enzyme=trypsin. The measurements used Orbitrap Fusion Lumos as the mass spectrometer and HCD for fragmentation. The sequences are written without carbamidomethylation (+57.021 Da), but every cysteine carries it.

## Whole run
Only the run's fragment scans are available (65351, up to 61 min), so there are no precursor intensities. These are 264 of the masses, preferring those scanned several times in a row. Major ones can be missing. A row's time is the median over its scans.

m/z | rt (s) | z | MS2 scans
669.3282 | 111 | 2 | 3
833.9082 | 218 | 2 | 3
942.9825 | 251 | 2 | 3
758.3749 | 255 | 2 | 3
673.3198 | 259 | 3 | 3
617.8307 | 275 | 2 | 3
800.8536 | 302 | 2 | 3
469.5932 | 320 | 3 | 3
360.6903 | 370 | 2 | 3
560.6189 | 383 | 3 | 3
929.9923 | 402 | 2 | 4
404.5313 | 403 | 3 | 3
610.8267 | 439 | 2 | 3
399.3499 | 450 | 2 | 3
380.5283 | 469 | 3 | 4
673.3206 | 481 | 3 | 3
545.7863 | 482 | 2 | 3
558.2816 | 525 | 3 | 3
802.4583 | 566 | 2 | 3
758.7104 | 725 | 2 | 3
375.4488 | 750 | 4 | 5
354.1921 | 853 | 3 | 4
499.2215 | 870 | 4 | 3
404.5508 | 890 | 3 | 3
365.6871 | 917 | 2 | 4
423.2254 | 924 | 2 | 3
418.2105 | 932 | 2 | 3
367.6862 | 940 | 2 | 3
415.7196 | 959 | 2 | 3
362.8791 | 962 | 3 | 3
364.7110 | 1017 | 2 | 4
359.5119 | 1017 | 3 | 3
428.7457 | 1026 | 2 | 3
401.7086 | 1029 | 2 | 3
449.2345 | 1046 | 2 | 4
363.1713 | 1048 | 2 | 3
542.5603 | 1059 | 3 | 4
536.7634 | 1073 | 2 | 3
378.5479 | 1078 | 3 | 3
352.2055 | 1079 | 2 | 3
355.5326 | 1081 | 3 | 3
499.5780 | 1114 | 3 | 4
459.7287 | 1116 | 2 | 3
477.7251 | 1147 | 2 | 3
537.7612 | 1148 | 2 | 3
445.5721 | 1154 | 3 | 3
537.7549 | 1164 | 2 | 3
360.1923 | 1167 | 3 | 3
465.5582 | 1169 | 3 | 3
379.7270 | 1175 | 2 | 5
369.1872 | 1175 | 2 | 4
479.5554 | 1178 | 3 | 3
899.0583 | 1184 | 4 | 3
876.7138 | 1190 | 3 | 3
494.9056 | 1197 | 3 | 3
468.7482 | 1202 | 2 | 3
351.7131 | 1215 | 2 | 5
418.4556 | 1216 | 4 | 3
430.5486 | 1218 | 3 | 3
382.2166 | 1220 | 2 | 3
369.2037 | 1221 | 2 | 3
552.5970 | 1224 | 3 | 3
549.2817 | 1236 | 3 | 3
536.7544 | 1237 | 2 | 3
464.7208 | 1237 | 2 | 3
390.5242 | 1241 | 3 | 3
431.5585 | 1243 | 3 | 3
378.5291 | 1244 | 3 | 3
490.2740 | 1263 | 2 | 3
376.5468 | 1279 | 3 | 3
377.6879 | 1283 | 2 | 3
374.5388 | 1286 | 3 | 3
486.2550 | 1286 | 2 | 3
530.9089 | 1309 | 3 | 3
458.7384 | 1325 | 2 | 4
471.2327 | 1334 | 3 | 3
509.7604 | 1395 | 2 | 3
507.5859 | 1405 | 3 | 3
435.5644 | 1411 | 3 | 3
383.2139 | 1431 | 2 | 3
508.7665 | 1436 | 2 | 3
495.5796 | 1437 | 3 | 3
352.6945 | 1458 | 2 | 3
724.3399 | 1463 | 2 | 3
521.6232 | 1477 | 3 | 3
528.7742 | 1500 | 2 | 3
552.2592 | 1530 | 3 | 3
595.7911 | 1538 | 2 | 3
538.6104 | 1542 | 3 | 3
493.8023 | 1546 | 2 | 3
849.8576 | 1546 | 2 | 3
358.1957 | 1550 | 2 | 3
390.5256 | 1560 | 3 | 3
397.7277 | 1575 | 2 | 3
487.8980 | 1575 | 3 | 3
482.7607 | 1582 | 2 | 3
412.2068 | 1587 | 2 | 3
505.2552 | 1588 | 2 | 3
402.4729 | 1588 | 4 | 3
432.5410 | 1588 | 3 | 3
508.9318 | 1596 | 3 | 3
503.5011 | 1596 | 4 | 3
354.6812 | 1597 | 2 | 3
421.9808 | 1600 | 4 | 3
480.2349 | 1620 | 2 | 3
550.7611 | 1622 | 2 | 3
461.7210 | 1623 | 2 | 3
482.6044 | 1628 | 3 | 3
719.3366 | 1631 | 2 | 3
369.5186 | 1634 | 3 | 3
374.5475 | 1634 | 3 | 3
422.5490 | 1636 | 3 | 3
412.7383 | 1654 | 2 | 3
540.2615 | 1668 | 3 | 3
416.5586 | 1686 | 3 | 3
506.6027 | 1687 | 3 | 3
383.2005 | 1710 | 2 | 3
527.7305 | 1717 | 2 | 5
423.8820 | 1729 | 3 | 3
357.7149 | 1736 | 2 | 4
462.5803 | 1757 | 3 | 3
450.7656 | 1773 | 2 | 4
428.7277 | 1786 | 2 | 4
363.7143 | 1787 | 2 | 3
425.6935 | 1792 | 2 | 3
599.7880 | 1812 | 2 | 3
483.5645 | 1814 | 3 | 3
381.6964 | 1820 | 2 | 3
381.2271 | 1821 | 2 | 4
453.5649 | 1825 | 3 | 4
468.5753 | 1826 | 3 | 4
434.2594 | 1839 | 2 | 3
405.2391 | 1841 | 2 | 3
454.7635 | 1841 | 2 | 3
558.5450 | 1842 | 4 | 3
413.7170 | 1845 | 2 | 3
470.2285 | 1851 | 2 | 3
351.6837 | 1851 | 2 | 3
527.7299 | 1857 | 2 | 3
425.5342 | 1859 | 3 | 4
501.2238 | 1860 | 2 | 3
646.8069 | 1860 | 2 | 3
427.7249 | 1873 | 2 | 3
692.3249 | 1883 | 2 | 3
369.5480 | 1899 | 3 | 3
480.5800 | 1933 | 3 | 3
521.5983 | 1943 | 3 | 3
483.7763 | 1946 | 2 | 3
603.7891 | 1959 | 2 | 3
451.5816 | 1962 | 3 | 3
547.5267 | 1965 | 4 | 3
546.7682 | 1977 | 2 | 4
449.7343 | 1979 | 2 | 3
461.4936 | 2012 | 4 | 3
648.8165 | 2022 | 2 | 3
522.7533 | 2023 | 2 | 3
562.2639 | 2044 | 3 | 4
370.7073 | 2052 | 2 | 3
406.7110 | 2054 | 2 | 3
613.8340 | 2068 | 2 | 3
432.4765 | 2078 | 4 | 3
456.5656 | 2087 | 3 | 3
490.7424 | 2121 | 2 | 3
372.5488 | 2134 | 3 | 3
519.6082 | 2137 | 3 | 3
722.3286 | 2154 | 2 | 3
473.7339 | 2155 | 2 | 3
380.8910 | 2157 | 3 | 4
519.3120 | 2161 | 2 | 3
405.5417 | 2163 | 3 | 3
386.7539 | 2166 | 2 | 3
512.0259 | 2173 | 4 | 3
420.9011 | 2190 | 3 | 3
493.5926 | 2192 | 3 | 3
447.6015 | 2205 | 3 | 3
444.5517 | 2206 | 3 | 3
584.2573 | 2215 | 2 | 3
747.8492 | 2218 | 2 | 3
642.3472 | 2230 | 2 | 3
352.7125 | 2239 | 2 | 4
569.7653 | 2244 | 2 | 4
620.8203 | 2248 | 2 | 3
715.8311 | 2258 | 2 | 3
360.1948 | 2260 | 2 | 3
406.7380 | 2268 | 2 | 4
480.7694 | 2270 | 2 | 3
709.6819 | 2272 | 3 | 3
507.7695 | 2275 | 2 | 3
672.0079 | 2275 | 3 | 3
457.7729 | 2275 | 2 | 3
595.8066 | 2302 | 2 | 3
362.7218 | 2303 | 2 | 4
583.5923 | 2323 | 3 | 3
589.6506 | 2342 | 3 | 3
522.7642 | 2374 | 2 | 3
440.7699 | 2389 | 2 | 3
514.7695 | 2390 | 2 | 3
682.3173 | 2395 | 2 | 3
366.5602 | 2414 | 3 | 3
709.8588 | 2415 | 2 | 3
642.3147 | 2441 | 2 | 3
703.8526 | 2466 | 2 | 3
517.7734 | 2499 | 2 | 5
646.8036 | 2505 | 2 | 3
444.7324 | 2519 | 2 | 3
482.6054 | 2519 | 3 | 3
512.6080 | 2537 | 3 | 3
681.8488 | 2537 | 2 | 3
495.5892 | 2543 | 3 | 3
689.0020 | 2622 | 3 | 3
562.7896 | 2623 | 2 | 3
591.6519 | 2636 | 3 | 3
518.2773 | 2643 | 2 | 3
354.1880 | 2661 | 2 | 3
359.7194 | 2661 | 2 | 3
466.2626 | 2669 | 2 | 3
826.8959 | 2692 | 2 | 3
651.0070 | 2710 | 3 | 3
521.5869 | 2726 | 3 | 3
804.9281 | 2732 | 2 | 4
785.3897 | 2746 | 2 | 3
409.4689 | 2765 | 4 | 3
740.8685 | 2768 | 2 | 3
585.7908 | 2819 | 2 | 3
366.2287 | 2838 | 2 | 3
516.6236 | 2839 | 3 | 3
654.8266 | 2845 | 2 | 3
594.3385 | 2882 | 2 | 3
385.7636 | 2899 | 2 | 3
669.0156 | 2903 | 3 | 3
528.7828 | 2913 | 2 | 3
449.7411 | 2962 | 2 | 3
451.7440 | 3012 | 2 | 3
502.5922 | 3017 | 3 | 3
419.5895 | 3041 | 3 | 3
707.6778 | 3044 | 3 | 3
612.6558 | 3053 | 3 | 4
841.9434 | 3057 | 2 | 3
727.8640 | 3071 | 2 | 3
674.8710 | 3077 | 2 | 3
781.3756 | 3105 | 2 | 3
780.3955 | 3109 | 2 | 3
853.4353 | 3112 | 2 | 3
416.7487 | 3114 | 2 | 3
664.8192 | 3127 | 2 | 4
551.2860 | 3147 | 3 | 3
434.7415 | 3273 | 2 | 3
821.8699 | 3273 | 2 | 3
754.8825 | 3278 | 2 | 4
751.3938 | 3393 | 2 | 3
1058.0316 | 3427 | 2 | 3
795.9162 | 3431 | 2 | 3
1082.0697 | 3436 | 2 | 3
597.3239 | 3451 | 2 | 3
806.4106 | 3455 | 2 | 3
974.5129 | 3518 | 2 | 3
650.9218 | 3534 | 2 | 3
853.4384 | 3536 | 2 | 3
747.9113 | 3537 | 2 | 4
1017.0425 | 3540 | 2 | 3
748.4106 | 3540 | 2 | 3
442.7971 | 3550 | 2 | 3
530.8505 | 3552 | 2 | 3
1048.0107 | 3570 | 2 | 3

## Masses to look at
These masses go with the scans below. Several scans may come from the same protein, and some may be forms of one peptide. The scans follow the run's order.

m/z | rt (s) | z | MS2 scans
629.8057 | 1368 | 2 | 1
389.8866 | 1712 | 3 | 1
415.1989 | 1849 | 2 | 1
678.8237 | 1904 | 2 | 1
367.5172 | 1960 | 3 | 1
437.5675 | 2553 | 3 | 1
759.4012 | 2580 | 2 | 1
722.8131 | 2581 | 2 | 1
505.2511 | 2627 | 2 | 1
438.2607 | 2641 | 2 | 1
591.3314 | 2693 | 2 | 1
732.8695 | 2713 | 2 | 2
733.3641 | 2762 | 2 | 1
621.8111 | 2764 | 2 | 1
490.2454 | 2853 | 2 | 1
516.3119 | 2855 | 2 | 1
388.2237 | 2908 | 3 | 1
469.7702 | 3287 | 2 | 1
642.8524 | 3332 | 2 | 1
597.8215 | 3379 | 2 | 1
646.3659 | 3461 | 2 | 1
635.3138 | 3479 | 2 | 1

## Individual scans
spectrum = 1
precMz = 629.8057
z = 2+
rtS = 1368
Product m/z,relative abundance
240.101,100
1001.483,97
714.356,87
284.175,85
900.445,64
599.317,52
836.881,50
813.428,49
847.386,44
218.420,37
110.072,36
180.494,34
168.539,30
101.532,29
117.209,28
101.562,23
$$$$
Best match: EQTSVDSLDHK
Assignment confidence: very likely
Other candidates: -
Ion assignments: 284.175 [y(2)+], 599.317 [y(5)+], 900.445 [y(8)+], 1001.483 [y(9)+], 240.101 [b(2)-H2O+], 110.072 [immonium H]

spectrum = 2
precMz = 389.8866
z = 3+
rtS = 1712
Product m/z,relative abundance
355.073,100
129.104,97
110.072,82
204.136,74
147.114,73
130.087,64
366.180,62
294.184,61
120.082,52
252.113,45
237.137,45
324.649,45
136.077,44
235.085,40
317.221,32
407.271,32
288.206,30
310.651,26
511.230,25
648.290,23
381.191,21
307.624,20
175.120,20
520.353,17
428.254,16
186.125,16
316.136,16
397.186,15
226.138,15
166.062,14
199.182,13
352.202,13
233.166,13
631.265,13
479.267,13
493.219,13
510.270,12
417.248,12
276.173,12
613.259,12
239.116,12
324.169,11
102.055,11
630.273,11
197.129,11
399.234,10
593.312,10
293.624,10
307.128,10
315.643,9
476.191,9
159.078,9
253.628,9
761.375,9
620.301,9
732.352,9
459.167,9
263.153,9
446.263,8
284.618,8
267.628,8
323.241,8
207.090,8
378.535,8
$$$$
Best match: NHSATHLLFK
Assignment confidence: very likely
Other candidates: -
Ion assignments: 147.114 [y(1)+], 294.184 [y(2)+], 407.271 [y(3)+], 204.136 [y(3)++], 520.353 [y(4)+], 252.113 [b(2)+], 511.230 [b(5)+], 648.290 [b(6)+], 324.649 [b(6)++], 761.375 [b(7)+], 381.191 [b(7)++], 129.104 [y(1)-H2O+], 130.087 [y(1)-NH3+], 276.173 [y(2)-H2O+], 235.085 [b(2)-NH3+], 493.219 [b(5)-H2O+], 630.273 [b(6)-H2O+], 631.265 [b(6)-NH3+], 315.643 [b(6)-H2O++], 316.136 [b(6)-NH3++], 159.078 [internal SA], 239.116 [internal TH], 352.202 [internal THL], 397.186 [internal HSAT], 110.072 [immonium H], 120.082 [immonium F]

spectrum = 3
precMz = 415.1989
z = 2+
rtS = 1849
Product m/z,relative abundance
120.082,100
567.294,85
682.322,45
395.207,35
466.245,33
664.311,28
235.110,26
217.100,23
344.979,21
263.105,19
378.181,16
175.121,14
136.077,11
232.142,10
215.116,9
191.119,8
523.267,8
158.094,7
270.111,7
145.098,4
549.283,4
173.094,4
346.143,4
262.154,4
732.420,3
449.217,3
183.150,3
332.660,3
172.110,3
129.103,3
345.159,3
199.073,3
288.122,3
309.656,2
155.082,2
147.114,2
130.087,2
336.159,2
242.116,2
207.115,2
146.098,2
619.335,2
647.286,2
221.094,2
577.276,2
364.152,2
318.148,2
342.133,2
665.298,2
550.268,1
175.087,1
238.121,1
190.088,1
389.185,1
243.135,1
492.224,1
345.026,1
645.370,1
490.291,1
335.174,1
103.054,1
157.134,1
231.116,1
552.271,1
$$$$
Best match: FDTAYGR
Assignment confidence: near certain
Other candidates: -
Ion assignments: 175.121 [y(1)+], 232.142 [y(2)+], 395.207 [y(3)+], 466.245 [y(4)+], 567.294 [y(5)+], 682.322 [y(6)+], 263.105 [b(2)+], 364.152 [b(3)+], 158.094 [y(1)-NH3+], 215.116 [y(2)-NH3+], 378.181 [y(3)-NH3+], 449.217 [y(4)-NH3+], 549.283 [y(5)-H2O+], 550.268 [y(5)-NH3+], 664.311 [y(6)-H2O+], 665.298 [y(6)-NH3+], 332.660 [y(6)-H2O++], 346.143 [b(3)-H2O+], 235.110 [a(2)+], 336.159 [a(3)+], 145.098 [internal TA-CO], 155.082 [internal TA-H2O], 173.094 [internal TA], 221.094 [internal YG], 270.111 [internal DTA-H2O], 288.122 [internal DTA], 120.082 [immonium F], 136.077 [immonium Y]

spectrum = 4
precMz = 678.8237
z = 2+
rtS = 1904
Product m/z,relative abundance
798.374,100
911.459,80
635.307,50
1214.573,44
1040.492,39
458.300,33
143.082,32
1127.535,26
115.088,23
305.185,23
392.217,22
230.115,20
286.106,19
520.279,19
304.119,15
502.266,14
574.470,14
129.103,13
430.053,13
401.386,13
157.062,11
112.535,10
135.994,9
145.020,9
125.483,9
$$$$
Best match: AASSELYDQSTGK
Assignment confidence: near certain
Other candidates: -
Ion assignments: 305.185 [y(3)+], 392.217 [y(4)+], 520.279 [y(5)+], 635.307 [y(6)+], 798.374 [y(7)+], 911.459 [y(8)+], 1040.492 [y(9)+], 1127.535 [y(10)+], 1214.573 [y(11)+], 143.082 [b(2)+], 230.115 [b(3)+], 129.103 [y(1)-H2O+], 502.266 [y(5)-H2O+], 115.088 [a(2)+], 286.106 [internal SSE-H2O], 304.119 [internal SSE]

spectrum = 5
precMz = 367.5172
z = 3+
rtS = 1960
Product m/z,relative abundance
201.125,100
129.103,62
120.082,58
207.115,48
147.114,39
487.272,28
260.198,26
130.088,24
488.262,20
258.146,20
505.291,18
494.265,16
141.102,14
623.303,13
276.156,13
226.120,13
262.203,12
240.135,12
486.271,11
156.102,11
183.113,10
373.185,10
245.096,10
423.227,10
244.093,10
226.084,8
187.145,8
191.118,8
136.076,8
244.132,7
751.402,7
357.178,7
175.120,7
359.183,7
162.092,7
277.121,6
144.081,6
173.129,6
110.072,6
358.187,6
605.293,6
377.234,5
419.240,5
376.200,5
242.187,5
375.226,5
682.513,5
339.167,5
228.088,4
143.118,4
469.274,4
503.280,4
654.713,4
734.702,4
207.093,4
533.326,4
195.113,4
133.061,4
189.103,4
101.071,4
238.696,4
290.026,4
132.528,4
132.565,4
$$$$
Best match: SFDKEAFEK
Assignment confidence: near certain
Other candidates: -
Ion assignments: 147.114 [y(1)+], 276.156 [y(2)+], 423.227 [y(3)+], 494.265 [y(4)+], 623.303 [y(5)+], 751.402 [y(6)+], 376.200 [y(6)++], 129.103 [y(1)-H2O+], 130.088 [y(1)-NH3+], 258.146 [y(2)-H2O+], 605.293 [y(5)-H2O+], 207.115 [a(2)+], 120.082 [immonium F]

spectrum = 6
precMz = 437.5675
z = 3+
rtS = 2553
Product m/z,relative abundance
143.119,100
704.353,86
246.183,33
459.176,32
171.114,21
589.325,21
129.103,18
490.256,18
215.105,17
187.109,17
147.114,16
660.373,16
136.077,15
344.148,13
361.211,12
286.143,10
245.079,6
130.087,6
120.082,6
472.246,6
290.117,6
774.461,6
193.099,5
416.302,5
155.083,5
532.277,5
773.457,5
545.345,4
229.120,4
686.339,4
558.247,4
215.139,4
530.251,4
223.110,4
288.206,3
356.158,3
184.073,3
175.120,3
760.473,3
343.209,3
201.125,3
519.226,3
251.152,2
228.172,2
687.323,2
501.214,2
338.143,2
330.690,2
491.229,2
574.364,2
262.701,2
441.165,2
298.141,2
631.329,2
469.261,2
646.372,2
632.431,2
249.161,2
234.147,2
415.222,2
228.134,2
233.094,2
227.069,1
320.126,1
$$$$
Best match: QASSYIDEIRK as its M+1 isotope
Assignment confidence: very likely
Other candidates: -
Ion assignments: 147.114 [y(1)+], 416.302 [y(3)+], 545.345 [y(4)+], 660.373 [y(5)+], 330.690 [y(5)++], 773.457 [y(6)+], 129.103 [y(1)-H2O+], 130.087 [y(1)-NH3+], 356.158 [b(4)-H2O+], 519.226 [b(5)-H2O+], 136.077 [immonium Y], 774.461 [y(6)+ iso1]

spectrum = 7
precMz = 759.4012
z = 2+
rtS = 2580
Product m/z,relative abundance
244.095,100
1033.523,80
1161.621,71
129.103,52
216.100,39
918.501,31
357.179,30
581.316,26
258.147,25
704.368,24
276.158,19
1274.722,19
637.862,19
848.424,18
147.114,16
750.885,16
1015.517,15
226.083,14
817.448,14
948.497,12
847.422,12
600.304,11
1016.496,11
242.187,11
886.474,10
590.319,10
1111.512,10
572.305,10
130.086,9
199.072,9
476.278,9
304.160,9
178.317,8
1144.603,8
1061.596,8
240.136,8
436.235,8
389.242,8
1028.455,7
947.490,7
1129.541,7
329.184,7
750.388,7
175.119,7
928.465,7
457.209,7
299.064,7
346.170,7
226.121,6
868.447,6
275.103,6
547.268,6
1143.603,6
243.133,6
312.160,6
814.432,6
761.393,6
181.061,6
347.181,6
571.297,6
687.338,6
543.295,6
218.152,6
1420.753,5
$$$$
Best match: NEIKDTLNNSIEK
Assignment confidence: near certain
Other candidates: -
Ion assignments: 147.114 [y(1)+], 276.158 [y(2)+], 389.242 [y(3)+], 476.278 [y(4)+], 590.319 [y(5)+], 704.368 [y(6)+], 817.448 [y(7)+], 918.501 [y(8)+], 1033.523 [y(9)+], 1161.621 [y(10)+], 581.316 [y(10)++], 637.862 [y(11)++], 244.095 [b(2)+], 357.179 [b(3)+], 600.304 [b(5)+], 814.432 [b(7)+], 129.103 [y(1)-H2O+], 130.086 [y(1)-NH3+], 258.147 [y(2)-H2O+], 572.305 [y(5)-H2O+], 687.338 [y(6)-NH3+], 1015.517 [y(9)-H2O+], 1016.496 [y(9)-NH3+], 1143.603 [y(10)-H2O+], 1144.603 [y(10)-NH3+], 226.083 [b(2)-H2O+], 216.100 [a(2)+], 329.184 [a(3)+], 750.388 [precursor-H2O++], 750.885 [precursor-NH3++], 242.187 [internal IK]

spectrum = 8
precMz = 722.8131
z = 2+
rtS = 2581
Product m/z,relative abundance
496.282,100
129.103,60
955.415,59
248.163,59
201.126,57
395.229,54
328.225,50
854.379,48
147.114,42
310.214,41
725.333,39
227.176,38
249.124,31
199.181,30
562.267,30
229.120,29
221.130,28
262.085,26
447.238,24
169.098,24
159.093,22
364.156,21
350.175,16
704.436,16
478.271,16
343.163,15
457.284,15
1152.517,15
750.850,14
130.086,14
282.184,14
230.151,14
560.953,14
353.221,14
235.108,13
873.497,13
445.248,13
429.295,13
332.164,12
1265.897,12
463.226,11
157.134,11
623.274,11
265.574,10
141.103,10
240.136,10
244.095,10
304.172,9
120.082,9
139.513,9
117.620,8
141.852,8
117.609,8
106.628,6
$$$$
Best match: VENM(ox)TEYN(deam)NWK
Assignment confidence: near certain
Other candidates: -
Ion assignments: 147.114 [y(1)+], 447.238 [y(3)+], 562.267 [y(4)+], 725.333 [y(5)+], 854.379 [y(6)+], 955.415 [y(7)+], 229.120 [b(2)+], 343.163 [b(3)+], 129.103 [y(1)-H2O+], 130.086 [y(1)-NH3+], 201.126 [a(2)+], 159.093 [immonium W]

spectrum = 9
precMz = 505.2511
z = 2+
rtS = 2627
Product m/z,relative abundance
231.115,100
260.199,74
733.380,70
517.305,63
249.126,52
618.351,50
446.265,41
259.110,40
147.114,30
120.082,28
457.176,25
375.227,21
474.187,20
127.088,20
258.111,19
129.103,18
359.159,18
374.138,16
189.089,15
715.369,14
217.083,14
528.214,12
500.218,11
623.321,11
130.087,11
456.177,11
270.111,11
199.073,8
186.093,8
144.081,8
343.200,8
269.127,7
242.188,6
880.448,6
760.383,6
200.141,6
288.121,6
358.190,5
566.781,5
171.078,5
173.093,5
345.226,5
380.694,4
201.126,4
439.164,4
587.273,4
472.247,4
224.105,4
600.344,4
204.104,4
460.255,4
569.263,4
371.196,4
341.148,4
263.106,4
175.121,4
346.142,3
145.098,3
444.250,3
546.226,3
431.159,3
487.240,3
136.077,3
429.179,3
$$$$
Best match: EFDTAADIK
Assignment confidence: near certain
Other candidates: -
Ion assignments: 147.114 [y(1)+], 260.199 [y(2)+], 375.227 [y(3)+], 446.265 [y(4)+], 517.305 [y(5)+], 618.351 [y(6)+], 733.380 [y(7)+], 880.448 [y(8)+], 129.103 [y(1)-H2O+], 130.087 [y(1)-NH3+], 242.188 [y(2)-H2O+], 600.344 [y(6)-H2O+], 715.369 [y(7)-H2O+], 358.190 [y(7)-H2O++], 259.110 [b(2)-H2O+], 374.138 [b(3)-H2O+], 546.226 [b(5)-H2O+], 249.126 [a(2)+], 145.098 [internal TA-CO], 173.093 [internal TA], 189.089 [internal DT-CO], 199.073 [internal DT-H2O], 217.083 [internal DT], 258.111 [internal AAD], 263.106 [internal FD], 270.111 [internal DTA-H2O], 288.121 [internal DTA], 359.159 [internal DTAA], 371.196 [internal AADI], 120.082 [immonium F]

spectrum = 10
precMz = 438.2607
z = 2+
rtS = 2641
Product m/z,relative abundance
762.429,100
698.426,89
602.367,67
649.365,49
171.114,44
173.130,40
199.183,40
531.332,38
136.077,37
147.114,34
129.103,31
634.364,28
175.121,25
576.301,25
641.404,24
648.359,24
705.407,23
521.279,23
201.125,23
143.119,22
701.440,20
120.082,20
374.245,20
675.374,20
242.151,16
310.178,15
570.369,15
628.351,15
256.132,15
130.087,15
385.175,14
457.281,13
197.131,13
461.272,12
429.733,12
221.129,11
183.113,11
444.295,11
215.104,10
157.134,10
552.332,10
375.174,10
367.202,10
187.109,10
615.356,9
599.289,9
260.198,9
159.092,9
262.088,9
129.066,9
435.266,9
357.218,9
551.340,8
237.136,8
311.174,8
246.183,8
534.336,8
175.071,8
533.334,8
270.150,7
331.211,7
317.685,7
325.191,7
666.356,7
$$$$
Best match: LGALM(ox)NLK
Assignment confidence: near certain
Other candidates: -
Ion assignments: 147.114 [y(1)+], 260.198 [y(2)+], 374.245 [y(3)+], 521.279 [y(4)+], 634.364 [y(5)+], 317.685 [y(5)++], 705.407 [y(6)+], 762.429 [y(7)+], 171.114 [b(2)+], 242.151 [b(3)+], 129.103 [y(1)-H2O+], 130.087 [y(1)-NH3+], 357.218 [y(3)-NH3+], 457.281 [y(4)-CH4SO+], 570.369 [y(5)-CH4SO+], 641.404 [y(6)-CH4SO+], 698.426 [y(7)-CH4SO+], 599.289 [b(6)-NH3+], 143.119 [a(2)+], 375.174 [internal LM(ox)N]

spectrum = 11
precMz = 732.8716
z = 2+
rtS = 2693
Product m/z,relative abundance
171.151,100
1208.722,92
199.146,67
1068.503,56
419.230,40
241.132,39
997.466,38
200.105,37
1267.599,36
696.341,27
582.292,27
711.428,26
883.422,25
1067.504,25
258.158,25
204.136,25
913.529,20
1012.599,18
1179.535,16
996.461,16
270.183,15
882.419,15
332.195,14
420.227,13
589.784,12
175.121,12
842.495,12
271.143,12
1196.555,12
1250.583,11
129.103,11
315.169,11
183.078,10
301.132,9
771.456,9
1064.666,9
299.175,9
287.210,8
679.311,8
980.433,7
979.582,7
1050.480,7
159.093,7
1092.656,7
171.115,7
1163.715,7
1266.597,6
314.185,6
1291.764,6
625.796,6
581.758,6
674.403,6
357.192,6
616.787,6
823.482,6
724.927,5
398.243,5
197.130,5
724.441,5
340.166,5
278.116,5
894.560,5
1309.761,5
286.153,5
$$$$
Best match: VVAQANWNYSQGK
Assignment confidence: near certain
Other candidates: -
Ion assignments: 204.136 [y(2)+], 332.195 [y(3)+], 419.230 [y(4)+], 582.292 [y(5)+], 696.341 [y(6)+], 882.419 [y(7)+], 996.461 [y(8)+], 1067.504 [y(9)+], 1266.597 [y(11)+], 199.146 [b(2)+], 270.183 [b(3)+], 398.243 [b(4)+], 129.103 [y(1)-H2O+], 314.185 [y(3)-H2O+], 315.169 [y(3)-NH3+], 679.311 [y(6)-NH3+], 1050.480 [y(9)-NH3+], 171.151 [a(2)+], 271.143 [internal AQA], 299.175 [internal VAQ], 159.093 [immonium W]

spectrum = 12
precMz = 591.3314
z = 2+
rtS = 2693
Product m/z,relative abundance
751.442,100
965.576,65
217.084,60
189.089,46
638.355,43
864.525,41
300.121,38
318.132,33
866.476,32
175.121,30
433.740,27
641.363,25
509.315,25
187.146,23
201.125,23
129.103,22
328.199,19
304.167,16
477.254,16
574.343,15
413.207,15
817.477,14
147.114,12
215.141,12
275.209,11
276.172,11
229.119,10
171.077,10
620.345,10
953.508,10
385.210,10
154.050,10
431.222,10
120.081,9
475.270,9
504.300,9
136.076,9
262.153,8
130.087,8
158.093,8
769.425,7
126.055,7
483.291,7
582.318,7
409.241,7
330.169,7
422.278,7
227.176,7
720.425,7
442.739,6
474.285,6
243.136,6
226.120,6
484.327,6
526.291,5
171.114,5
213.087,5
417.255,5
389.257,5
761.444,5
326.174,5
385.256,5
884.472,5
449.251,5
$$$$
Best match: SETIIESFKK
Assignment confidence: near certain
Other candidates: -
Ion assignments: 147.114 [y(1)+], 275.209 [y(2)+], 422.278 [y(3)+], 509.315 [y(4)+], 638.355 [y(5)+], 751.442 [y(6)+], 864.525 [y(7)+], 965.576 [y(8)+], 483.291 [y(8)++], 217.084 [b(2)+], 318.132 [b(3)+], 431.222 [b(4)+], 129.103 [y(1)-H2O+], 130.087 [y(1)-NH3+], 620.345 [y(5)-H2O+], 474.285 [y(8)-H2O++], 300.121 [b(3)-H2O+], 413.207 [b(4)-H2O+], 526.291 [b(5)-H2O+], 189.089 [a(2)+], 582.318 [precursor-H2O++], 187.146 [internal TI-CO], 215.141 [internal TI], 227.176 [internal II], 243.136 [internal IE], 276.172 [internal FK], 330.169 [internal IES], 120.081 [immonium F]

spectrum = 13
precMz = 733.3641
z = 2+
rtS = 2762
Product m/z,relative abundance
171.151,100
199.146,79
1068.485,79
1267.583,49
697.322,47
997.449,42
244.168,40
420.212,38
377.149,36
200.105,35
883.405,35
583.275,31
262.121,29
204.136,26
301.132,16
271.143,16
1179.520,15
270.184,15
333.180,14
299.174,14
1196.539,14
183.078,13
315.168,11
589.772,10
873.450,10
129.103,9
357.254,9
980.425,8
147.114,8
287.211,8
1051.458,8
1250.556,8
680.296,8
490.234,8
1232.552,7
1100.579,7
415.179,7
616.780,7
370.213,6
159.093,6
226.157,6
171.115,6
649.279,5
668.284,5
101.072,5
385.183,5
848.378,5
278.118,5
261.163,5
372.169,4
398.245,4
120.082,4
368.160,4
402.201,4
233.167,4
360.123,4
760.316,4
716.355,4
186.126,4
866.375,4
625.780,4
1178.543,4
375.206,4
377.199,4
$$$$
Compared with scan 11, the neutral mass is about 0.99 Da heavier. The peaks in common include that scan's b(2)+, b(3)+, b(4)+ and y(2)+. Moved by the same mass: that scan's y(3)+ to 333.180, y(4)+ to 420.212, y(5)+ to 583.275, y(6)+ to 697.322, y(7)+ to 883.405.
Best match: VVAQANWNYSQ(deam)GK
Assignment confidence: near certain
Other candidates: -
Ion assignments: 147.114 [y(1)+], 204.136 [y(2)+], 333.180 [y(3)+], 420.212 [y(4)+], 583.275 [y(5)+], 697.322 [y(6)+], 883.405 [y(7)+], 997.449 [y(8)+], 1068.485 [y(9)+], 1196.539 [y(10)+], 1267.583 [y(11)+], 199.146 [b(2)+], 270.184 [b(3)+], 398.245 [b(4)+], 129.103 [y(1)-H2O+], 186.126 [y(2)-H2O+], 315.168 [y(3)-H2O+], 402.201 [y(4)-H2O+], 680.296 [y(6)-NH3+], 866.375 [y(7)-NH3+], 980.425 [y(8)-NH3+], 1051.458 [y(9)-NH3+], 1178.543 [y(10)-H2O+], 1179.520 [y(10)-NH3+], 589.772 [y(10)-H2O++], 1250.556 [y(11)-NH3+], 625.780 [y(11)-NH3++], 171.151 [a(2)+], 171.115 [internal VA], 200.105 [internal AQ], 271.143 [internal AQA], 278.118 [internal NY], 299.174 [internal VAQ], 301.132 [internal NW], 370.213 [internal VAQA], 372.169 [internal ANW], 415.179 [internal NWN], 101.072 [immonium Q], 159.093 [immonium W]

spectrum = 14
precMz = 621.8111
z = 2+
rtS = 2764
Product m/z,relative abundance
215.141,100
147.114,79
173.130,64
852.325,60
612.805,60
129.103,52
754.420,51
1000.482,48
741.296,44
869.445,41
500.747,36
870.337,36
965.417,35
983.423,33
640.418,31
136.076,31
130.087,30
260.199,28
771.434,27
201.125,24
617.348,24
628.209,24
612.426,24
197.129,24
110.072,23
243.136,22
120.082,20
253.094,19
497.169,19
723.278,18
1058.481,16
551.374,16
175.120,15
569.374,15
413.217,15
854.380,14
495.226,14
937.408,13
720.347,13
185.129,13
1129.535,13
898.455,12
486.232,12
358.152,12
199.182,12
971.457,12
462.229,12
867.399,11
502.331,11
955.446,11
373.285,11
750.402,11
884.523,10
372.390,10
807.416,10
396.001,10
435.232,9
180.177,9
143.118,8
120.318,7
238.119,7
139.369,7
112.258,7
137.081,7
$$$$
Best match: ELMDHDEIIK
Assignment confidence: near certain
Other candidates: -
Ion assignments: 147.114 [y(1)+], 260.199 [y(2)+], 373.285 [y(3)+], 502.331 [y(4)+], 754.420 [y(6)+], 869.445 [y(7)+], 1000.482 [y(8)+], 500.747 [y(8)++], 243.136 [b(2)+], 741.296 [b(6)+], 870.337 [b(7)+], 983.423 [b(8)+], 129.103 [y(1)-H2O+], 130.087 [y(1)-NH3+], 723.278 [b(6)-H2O+], 852.325 [b(7)-H2O+], 965.417 [b(8)-H2O+], 215.141 [a(2)+], 612.805 [precursor-H2O++], 253.094 [internal DH], 495.226 [internal HDEI], 497.169 [internal DHDE], 110.072 [immonium H]

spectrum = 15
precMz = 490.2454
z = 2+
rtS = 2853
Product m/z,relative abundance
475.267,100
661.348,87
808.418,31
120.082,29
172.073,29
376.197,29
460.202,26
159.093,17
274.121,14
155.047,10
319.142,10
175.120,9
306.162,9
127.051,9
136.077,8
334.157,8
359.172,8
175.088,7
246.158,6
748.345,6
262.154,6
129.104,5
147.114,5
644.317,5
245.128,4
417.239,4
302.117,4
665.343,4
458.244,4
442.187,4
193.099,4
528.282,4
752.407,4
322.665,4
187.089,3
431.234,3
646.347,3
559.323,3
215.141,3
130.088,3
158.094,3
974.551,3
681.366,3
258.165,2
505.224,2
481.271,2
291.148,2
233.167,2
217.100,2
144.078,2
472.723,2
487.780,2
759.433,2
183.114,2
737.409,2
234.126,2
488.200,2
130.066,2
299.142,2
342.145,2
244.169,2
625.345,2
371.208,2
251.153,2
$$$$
Best match: GNFWVNSR
Assignment confidence: near certain
Other candidates: -
Ion assignments: 175.120 [y(1)+], 262.154 [y(2)+], 376.197 [y(3)+], 475.267 [y(4)+], 661.348 [y(5)+], 808.418 [y(6)+], 172.073 [b(2)+], 319.142 [b(3)+], 505.224 [b(4)+], 158.094 [y(1)-NH3+], 245.128 [y(2)-NH3+], 359.172 [y(3)-NH3+], 458.244 [y(4)-NH3+], 644.317 [y(5)-NH3+], 322.665 [y(5)-NH3++], 155.047 [b(2)-NH3+], 302.117 [b(3)-NH3+], 488.200 [b(4)-NH3+], 144.078 [a(2)+], 291.148 [a(3)+], 306.162 [internal FW-CO], 334.157 [internal FW], 120.082 [immonium F], 159.093 [immonium W]
Further peaks fit a co-eluting peptide: ERLEHPVLHVSWNDAR, charge 4, m/z 490.26; its peaks: 246.158 [y(2)+], 528.282 [b(4)+], 665.343 [b(5)+], 748.345 [y(6)+], 974.551 [b(8)+]

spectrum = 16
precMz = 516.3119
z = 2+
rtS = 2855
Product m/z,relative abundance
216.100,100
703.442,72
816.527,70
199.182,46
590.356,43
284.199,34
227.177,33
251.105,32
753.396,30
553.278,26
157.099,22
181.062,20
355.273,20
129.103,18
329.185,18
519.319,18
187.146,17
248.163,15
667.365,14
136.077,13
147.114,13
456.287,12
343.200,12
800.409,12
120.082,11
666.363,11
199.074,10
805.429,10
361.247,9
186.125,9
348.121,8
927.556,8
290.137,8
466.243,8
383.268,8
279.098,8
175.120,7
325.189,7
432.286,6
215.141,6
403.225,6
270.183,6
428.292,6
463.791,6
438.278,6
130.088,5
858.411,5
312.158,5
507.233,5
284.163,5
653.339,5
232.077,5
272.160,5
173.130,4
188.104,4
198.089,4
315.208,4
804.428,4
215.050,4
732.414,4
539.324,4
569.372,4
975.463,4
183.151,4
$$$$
Best match: SQILASAITK
Assignment confidence: near certain
Other candidates: -
Ion assignments: 147.114 [y(1)+], 248.163 [y(2)+], 361.247 [y(3)+], 432.286 [y(4)+], 519.319 [y(5)+], 590.356 [y(6)+], 703.442 [y(7)+], 816.527 [y(8)+], 216.100 [b(2)+], 329.185 [b(3)+], 129.103 [y(1)-H2O+], 130.088 [y(1)-NH3+], 927.556 [y(9)-NH3+], 463.791 [y(9)-H2O++], 198.089 [b(2)-H2O+], 199.074 [b(2)-NH3+], 312.158 [b(3)-NH3+], 188.104 [a(2)+], 187.146 [internal IT-CO], 199.182 [internal IL-CO], 215.141 [internal IT], 227.177 [internal IL], 343.200 [internal LASA]

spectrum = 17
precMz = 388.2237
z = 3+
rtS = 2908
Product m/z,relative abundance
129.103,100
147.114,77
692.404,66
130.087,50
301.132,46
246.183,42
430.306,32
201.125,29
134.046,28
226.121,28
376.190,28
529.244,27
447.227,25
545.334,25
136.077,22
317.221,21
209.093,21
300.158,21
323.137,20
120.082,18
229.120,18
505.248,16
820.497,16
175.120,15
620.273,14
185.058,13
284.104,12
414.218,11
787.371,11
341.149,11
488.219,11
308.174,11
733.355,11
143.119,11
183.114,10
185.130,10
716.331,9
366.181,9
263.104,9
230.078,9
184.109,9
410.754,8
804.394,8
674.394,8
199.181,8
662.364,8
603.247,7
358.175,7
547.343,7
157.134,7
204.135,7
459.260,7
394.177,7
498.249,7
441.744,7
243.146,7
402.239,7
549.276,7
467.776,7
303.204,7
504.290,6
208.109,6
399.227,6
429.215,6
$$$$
Best match: IDNKFDLAVK
Assignment confidence: near certain
Other candidates: -
Ion assignments: 147.114 [y(1)+], 246.183 [y(2)+], 317.221 [y(3)+], 430.306 [y(4)+], 545.334 [y(5)+], 692.404 [y(6)+], 820.497 [y(7)+], 410.754 [y(7)++], 467.776 [y(8)++], 229.120 [b(2)+], 733.355 [b(6)+], 129.103 [y(1)-H2O+], 130.087 [y(1)-NH3+], 674.394 [y(6)-H2O+], 402.239 [y(7)-NH3++], 459.260 [y(8)-NH3++], 716.331 [b(6)-NH3+], 358.175 [b(6)-H2O++], 201.125 [a(2)+], 157.134 [internal LA-CO], 185.130 [internal LA], 230.078 [internal DN], 243.146 [internal NK], 263.104 [internal FD], 300.158 [internal DLA], 376.190 [internal FDL], 399.227 [internal DLAV], 447.227 [internal FDLA], 504.290 [internal KFDL], 505.248 [internal DNKF], 120.082 [immonium F]

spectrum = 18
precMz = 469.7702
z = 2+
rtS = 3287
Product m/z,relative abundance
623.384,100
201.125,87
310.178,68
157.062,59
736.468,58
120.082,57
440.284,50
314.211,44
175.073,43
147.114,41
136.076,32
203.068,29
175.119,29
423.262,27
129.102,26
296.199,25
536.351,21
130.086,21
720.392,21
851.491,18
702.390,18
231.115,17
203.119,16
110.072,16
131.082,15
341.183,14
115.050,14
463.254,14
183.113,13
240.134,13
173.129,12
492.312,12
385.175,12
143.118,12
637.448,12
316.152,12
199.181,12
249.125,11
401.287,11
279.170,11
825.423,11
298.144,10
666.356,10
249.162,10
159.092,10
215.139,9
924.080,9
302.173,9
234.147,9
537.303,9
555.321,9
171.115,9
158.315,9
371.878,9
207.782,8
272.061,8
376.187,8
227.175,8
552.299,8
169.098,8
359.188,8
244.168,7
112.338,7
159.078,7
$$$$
Best match: SN(deam)ISLLYK
Assignment confidence: near certain
Other candidates: -
Ion assignments: 147.114 [y(1)+], 310.178 [y(2)+], 423.262 [y(3)+], 536.351 [y(4)+], 623.384 [y(5)+], 736.468 [y(6)+], 851.491 [y(7)+], 203.068 [b(2)+], 316.152 [b(3)+], 129.102 [y(1)-H2O+], 130.086 [y(1)-NH3+], 298.144 [b(3)-H2O+], 385.175 [b(4)-H2O+], 175.073 [a(2)+], 296.199 [internal ISL-H2O], 314.211 [internal ISL], 136.076 [immonium Y]

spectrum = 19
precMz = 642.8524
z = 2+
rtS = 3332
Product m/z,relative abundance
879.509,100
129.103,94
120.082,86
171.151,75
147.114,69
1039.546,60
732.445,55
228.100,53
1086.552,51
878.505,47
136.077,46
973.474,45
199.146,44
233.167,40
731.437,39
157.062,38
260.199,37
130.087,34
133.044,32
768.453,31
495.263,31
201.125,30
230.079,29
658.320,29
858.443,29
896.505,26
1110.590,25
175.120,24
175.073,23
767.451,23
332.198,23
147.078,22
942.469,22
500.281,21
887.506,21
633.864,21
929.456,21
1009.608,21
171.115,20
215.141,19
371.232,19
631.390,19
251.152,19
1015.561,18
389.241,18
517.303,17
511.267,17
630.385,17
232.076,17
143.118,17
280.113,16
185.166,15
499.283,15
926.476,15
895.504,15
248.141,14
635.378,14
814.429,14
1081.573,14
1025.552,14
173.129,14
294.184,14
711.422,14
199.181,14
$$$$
Best match: VVIDSLYYNAK
Assignment confidence: near certain
Other candidates: -
Ion assignments: 147.114 [y(1)+], 332.198 [y(3)+], 495.263 [y(4)+], 658.320 [y(5)+], 858.443 [y(7)+], 973.474 [y(8)+], 1086.552 [y(9)+], 199.146 [b(2)+], 129.103 [y(1)-H2O+], 130.087 [y(1)-NH3+], 201.125 [y(2)-NH3+], 171.151 [a(2)+], 136.077 [immonium Y]

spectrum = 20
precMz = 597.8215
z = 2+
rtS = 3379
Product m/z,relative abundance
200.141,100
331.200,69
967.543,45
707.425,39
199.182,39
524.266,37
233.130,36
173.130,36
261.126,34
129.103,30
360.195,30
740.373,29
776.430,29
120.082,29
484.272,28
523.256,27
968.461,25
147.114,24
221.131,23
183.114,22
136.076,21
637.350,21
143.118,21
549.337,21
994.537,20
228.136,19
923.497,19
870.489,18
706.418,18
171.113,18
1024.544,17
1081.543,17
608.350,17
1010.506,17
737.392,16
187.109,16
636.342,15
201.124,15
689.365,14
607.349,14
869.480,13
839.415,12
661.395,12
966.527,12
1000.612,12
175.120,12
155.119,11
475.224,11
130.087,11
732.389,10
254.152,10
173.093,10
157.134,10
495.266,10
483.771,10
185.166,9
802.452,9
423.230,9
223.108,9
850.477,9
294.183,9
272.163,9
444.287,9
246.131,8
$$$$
Best match: LLEDSLTEFK
Assignment confidence: near certain
Other candidates: -
Ion assignments: 147.114 [y(1)+], 294.183 [y(2)+], 423.230 [y(3)+], 524.266 [y(4)+], 637.350 [y(5)+], 839.415 [y(7)+], 968.461 [y(8)+], 1081.543 [y(9)+], 129.103 [y(1)-H2O+], 130.087 [y(1)-NH3+], 199.182 [a(2)+], 120.082 [immonium F]

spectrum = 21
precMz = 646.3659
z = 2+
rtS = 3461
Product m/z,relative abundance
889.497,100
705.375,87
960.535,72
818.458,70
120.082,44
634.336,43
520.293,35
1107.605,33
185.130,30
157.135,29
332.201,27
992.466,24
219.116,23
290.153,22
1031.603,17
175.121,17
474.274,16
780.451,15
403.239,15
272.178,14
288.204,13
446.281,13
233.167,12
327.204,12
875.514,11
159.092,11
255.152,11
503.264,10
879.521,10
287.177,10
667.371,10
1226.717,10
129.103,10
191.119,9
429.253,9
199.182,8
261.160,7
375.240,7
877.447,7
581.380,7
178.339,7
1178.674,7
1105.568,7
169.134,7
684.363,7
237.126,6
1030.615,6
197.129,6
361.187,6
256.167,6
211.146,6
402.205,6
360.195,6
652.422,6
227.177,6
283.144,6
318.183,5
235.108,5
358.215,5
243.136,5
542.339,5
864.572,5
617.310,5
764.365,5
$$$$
Best match: ALFAALANPTFR
Assignment confidence: near certain
Other candidates: -
Ion assignments: 175.121 [y(1)+], 520.293 [y(4)+], 634.336 [y(5)+], 705.375 [y(6)+], 818.458 [y(7)+], 889.497 [y(8)+], 960.535 [y(9)+], 1107.605 [y(10)+], 185.130 [b(2)+], 332.201 [b(3)+], 403.239 [b(4)+], 474.274 [b(5)+], 503.264 [y(4)-NH3+], 617.310 [y(5)-NH3+], 157.135 [a(2)+], 375.240 [a(4)+], 446.281 [a(5)+], 191.119 [internal FA-CO], 219.116 [internal FA], 233.167 [internal LF-CO], 256.167 [internal AAL], 261.160 [internal LF], 283.144 [internal ANP], 290.153 [internal FAA], 327.204 [internal AALA], 120.082 [immonium F]

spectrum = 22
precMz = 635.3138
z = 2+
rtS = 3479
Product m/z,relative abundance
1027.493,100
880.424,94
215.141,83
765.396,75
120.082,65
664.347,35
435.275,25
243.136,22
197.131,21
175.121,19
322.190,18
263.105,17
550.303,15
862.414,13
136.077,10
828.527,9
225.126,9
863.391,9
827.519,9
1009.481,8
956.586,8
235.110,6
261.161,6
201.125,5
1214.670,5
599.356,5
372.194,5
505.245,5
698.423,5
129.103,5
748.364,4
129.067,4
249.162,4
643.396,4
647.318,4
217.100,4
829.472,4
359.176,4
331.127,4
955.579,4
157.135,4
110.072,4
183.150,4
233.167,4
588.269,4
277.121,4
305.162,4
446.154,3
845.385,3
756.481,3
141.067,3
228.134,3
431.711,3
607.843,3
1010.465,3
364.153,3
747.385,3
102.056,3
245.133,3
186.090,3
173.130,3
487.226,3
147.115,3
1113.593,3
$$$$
Best match: ELFDTNDIFR
Assignment confidence: near certain
Other candidates: -
Ion assignments: 175.121 [y(1)+], 322.190 [y(2)+], 435.275 [y(3)+], 550.303 [y(4)+], 664.347 [y(5)+], 765.396 [y(6)+], 880.424 [y(7)+], 1027.493 [y(8)+], 243.136 [b(2)+], 305.162 [y(2)-NH3+], 647.318 [y(5)-NH3+], 747.385 [y(6)-H2O+], 748.364 [y(6)-NH3+], 862.414 [y(7)-H2O+], 863.391 [y(7)-NH3+], 431.711 [y(7)-H2O++], 1009.481 [y(8)-H2O+], 1010.465 [y(8)-NH3+], 505.245 [y(8)-H2O++], 225.126 [b(2)-H2O+], 372.194 [b(3)-H2O+], 487.226 [b(4)-H2O+], 588.269 [b(5)-H2O+], 102.056 [a(1)+], 215.141 [a(2)+], 233.167 [internal LF-CO], 235.110 [internal FD-CO], 261.161 [internal LF], 263.105 [internal FD], 331.127 [internal DTN], 364.153 [internal FDT], 446.154 [internal DTND], 120.082 [immonium F]

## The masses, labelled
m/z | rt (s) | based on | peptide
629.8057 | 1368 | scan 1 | EQTSVDSLDHK
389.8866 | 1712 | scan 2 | NHSATHLLFK
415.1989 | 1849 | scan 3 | FDTAYGR
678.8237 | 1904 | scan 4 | AASSELYDQSTGK
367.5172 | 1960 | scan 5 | SFDKEAFEK
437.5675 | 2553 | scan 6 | QASSYIDEIRK as its M+1 isotope
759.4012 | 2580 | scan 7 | NEIKDTLNNSIEK
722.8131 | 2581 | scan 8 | VENM(ox)TEYN(deam)NWK
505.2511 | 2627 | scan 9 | EFDTAADIK
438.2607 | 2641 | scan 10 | LGALM(ox)NLK
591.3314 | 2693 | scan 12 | SETIIESFKK
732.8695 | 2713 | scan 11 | VVAQANWNYSQGK
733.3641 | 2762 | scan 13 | VVAQANWNYSQ(deam)GK
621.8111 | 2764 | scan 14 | ELMDHDEIIK
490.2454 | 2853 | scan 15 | GNFWVNSR
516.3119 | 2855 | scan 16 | SQILASAITK
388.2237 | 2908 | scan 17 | IDNKFDLAVK
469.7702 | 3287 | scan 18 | SN(deam)ISLLYK
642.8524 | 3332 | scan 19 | VVIDSLYYNAK
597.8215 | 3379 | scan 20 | LLEDSLTEFK
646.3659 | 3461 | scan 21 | ALFAALANPTFR
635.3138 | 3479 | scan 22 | ELFDTNDIFR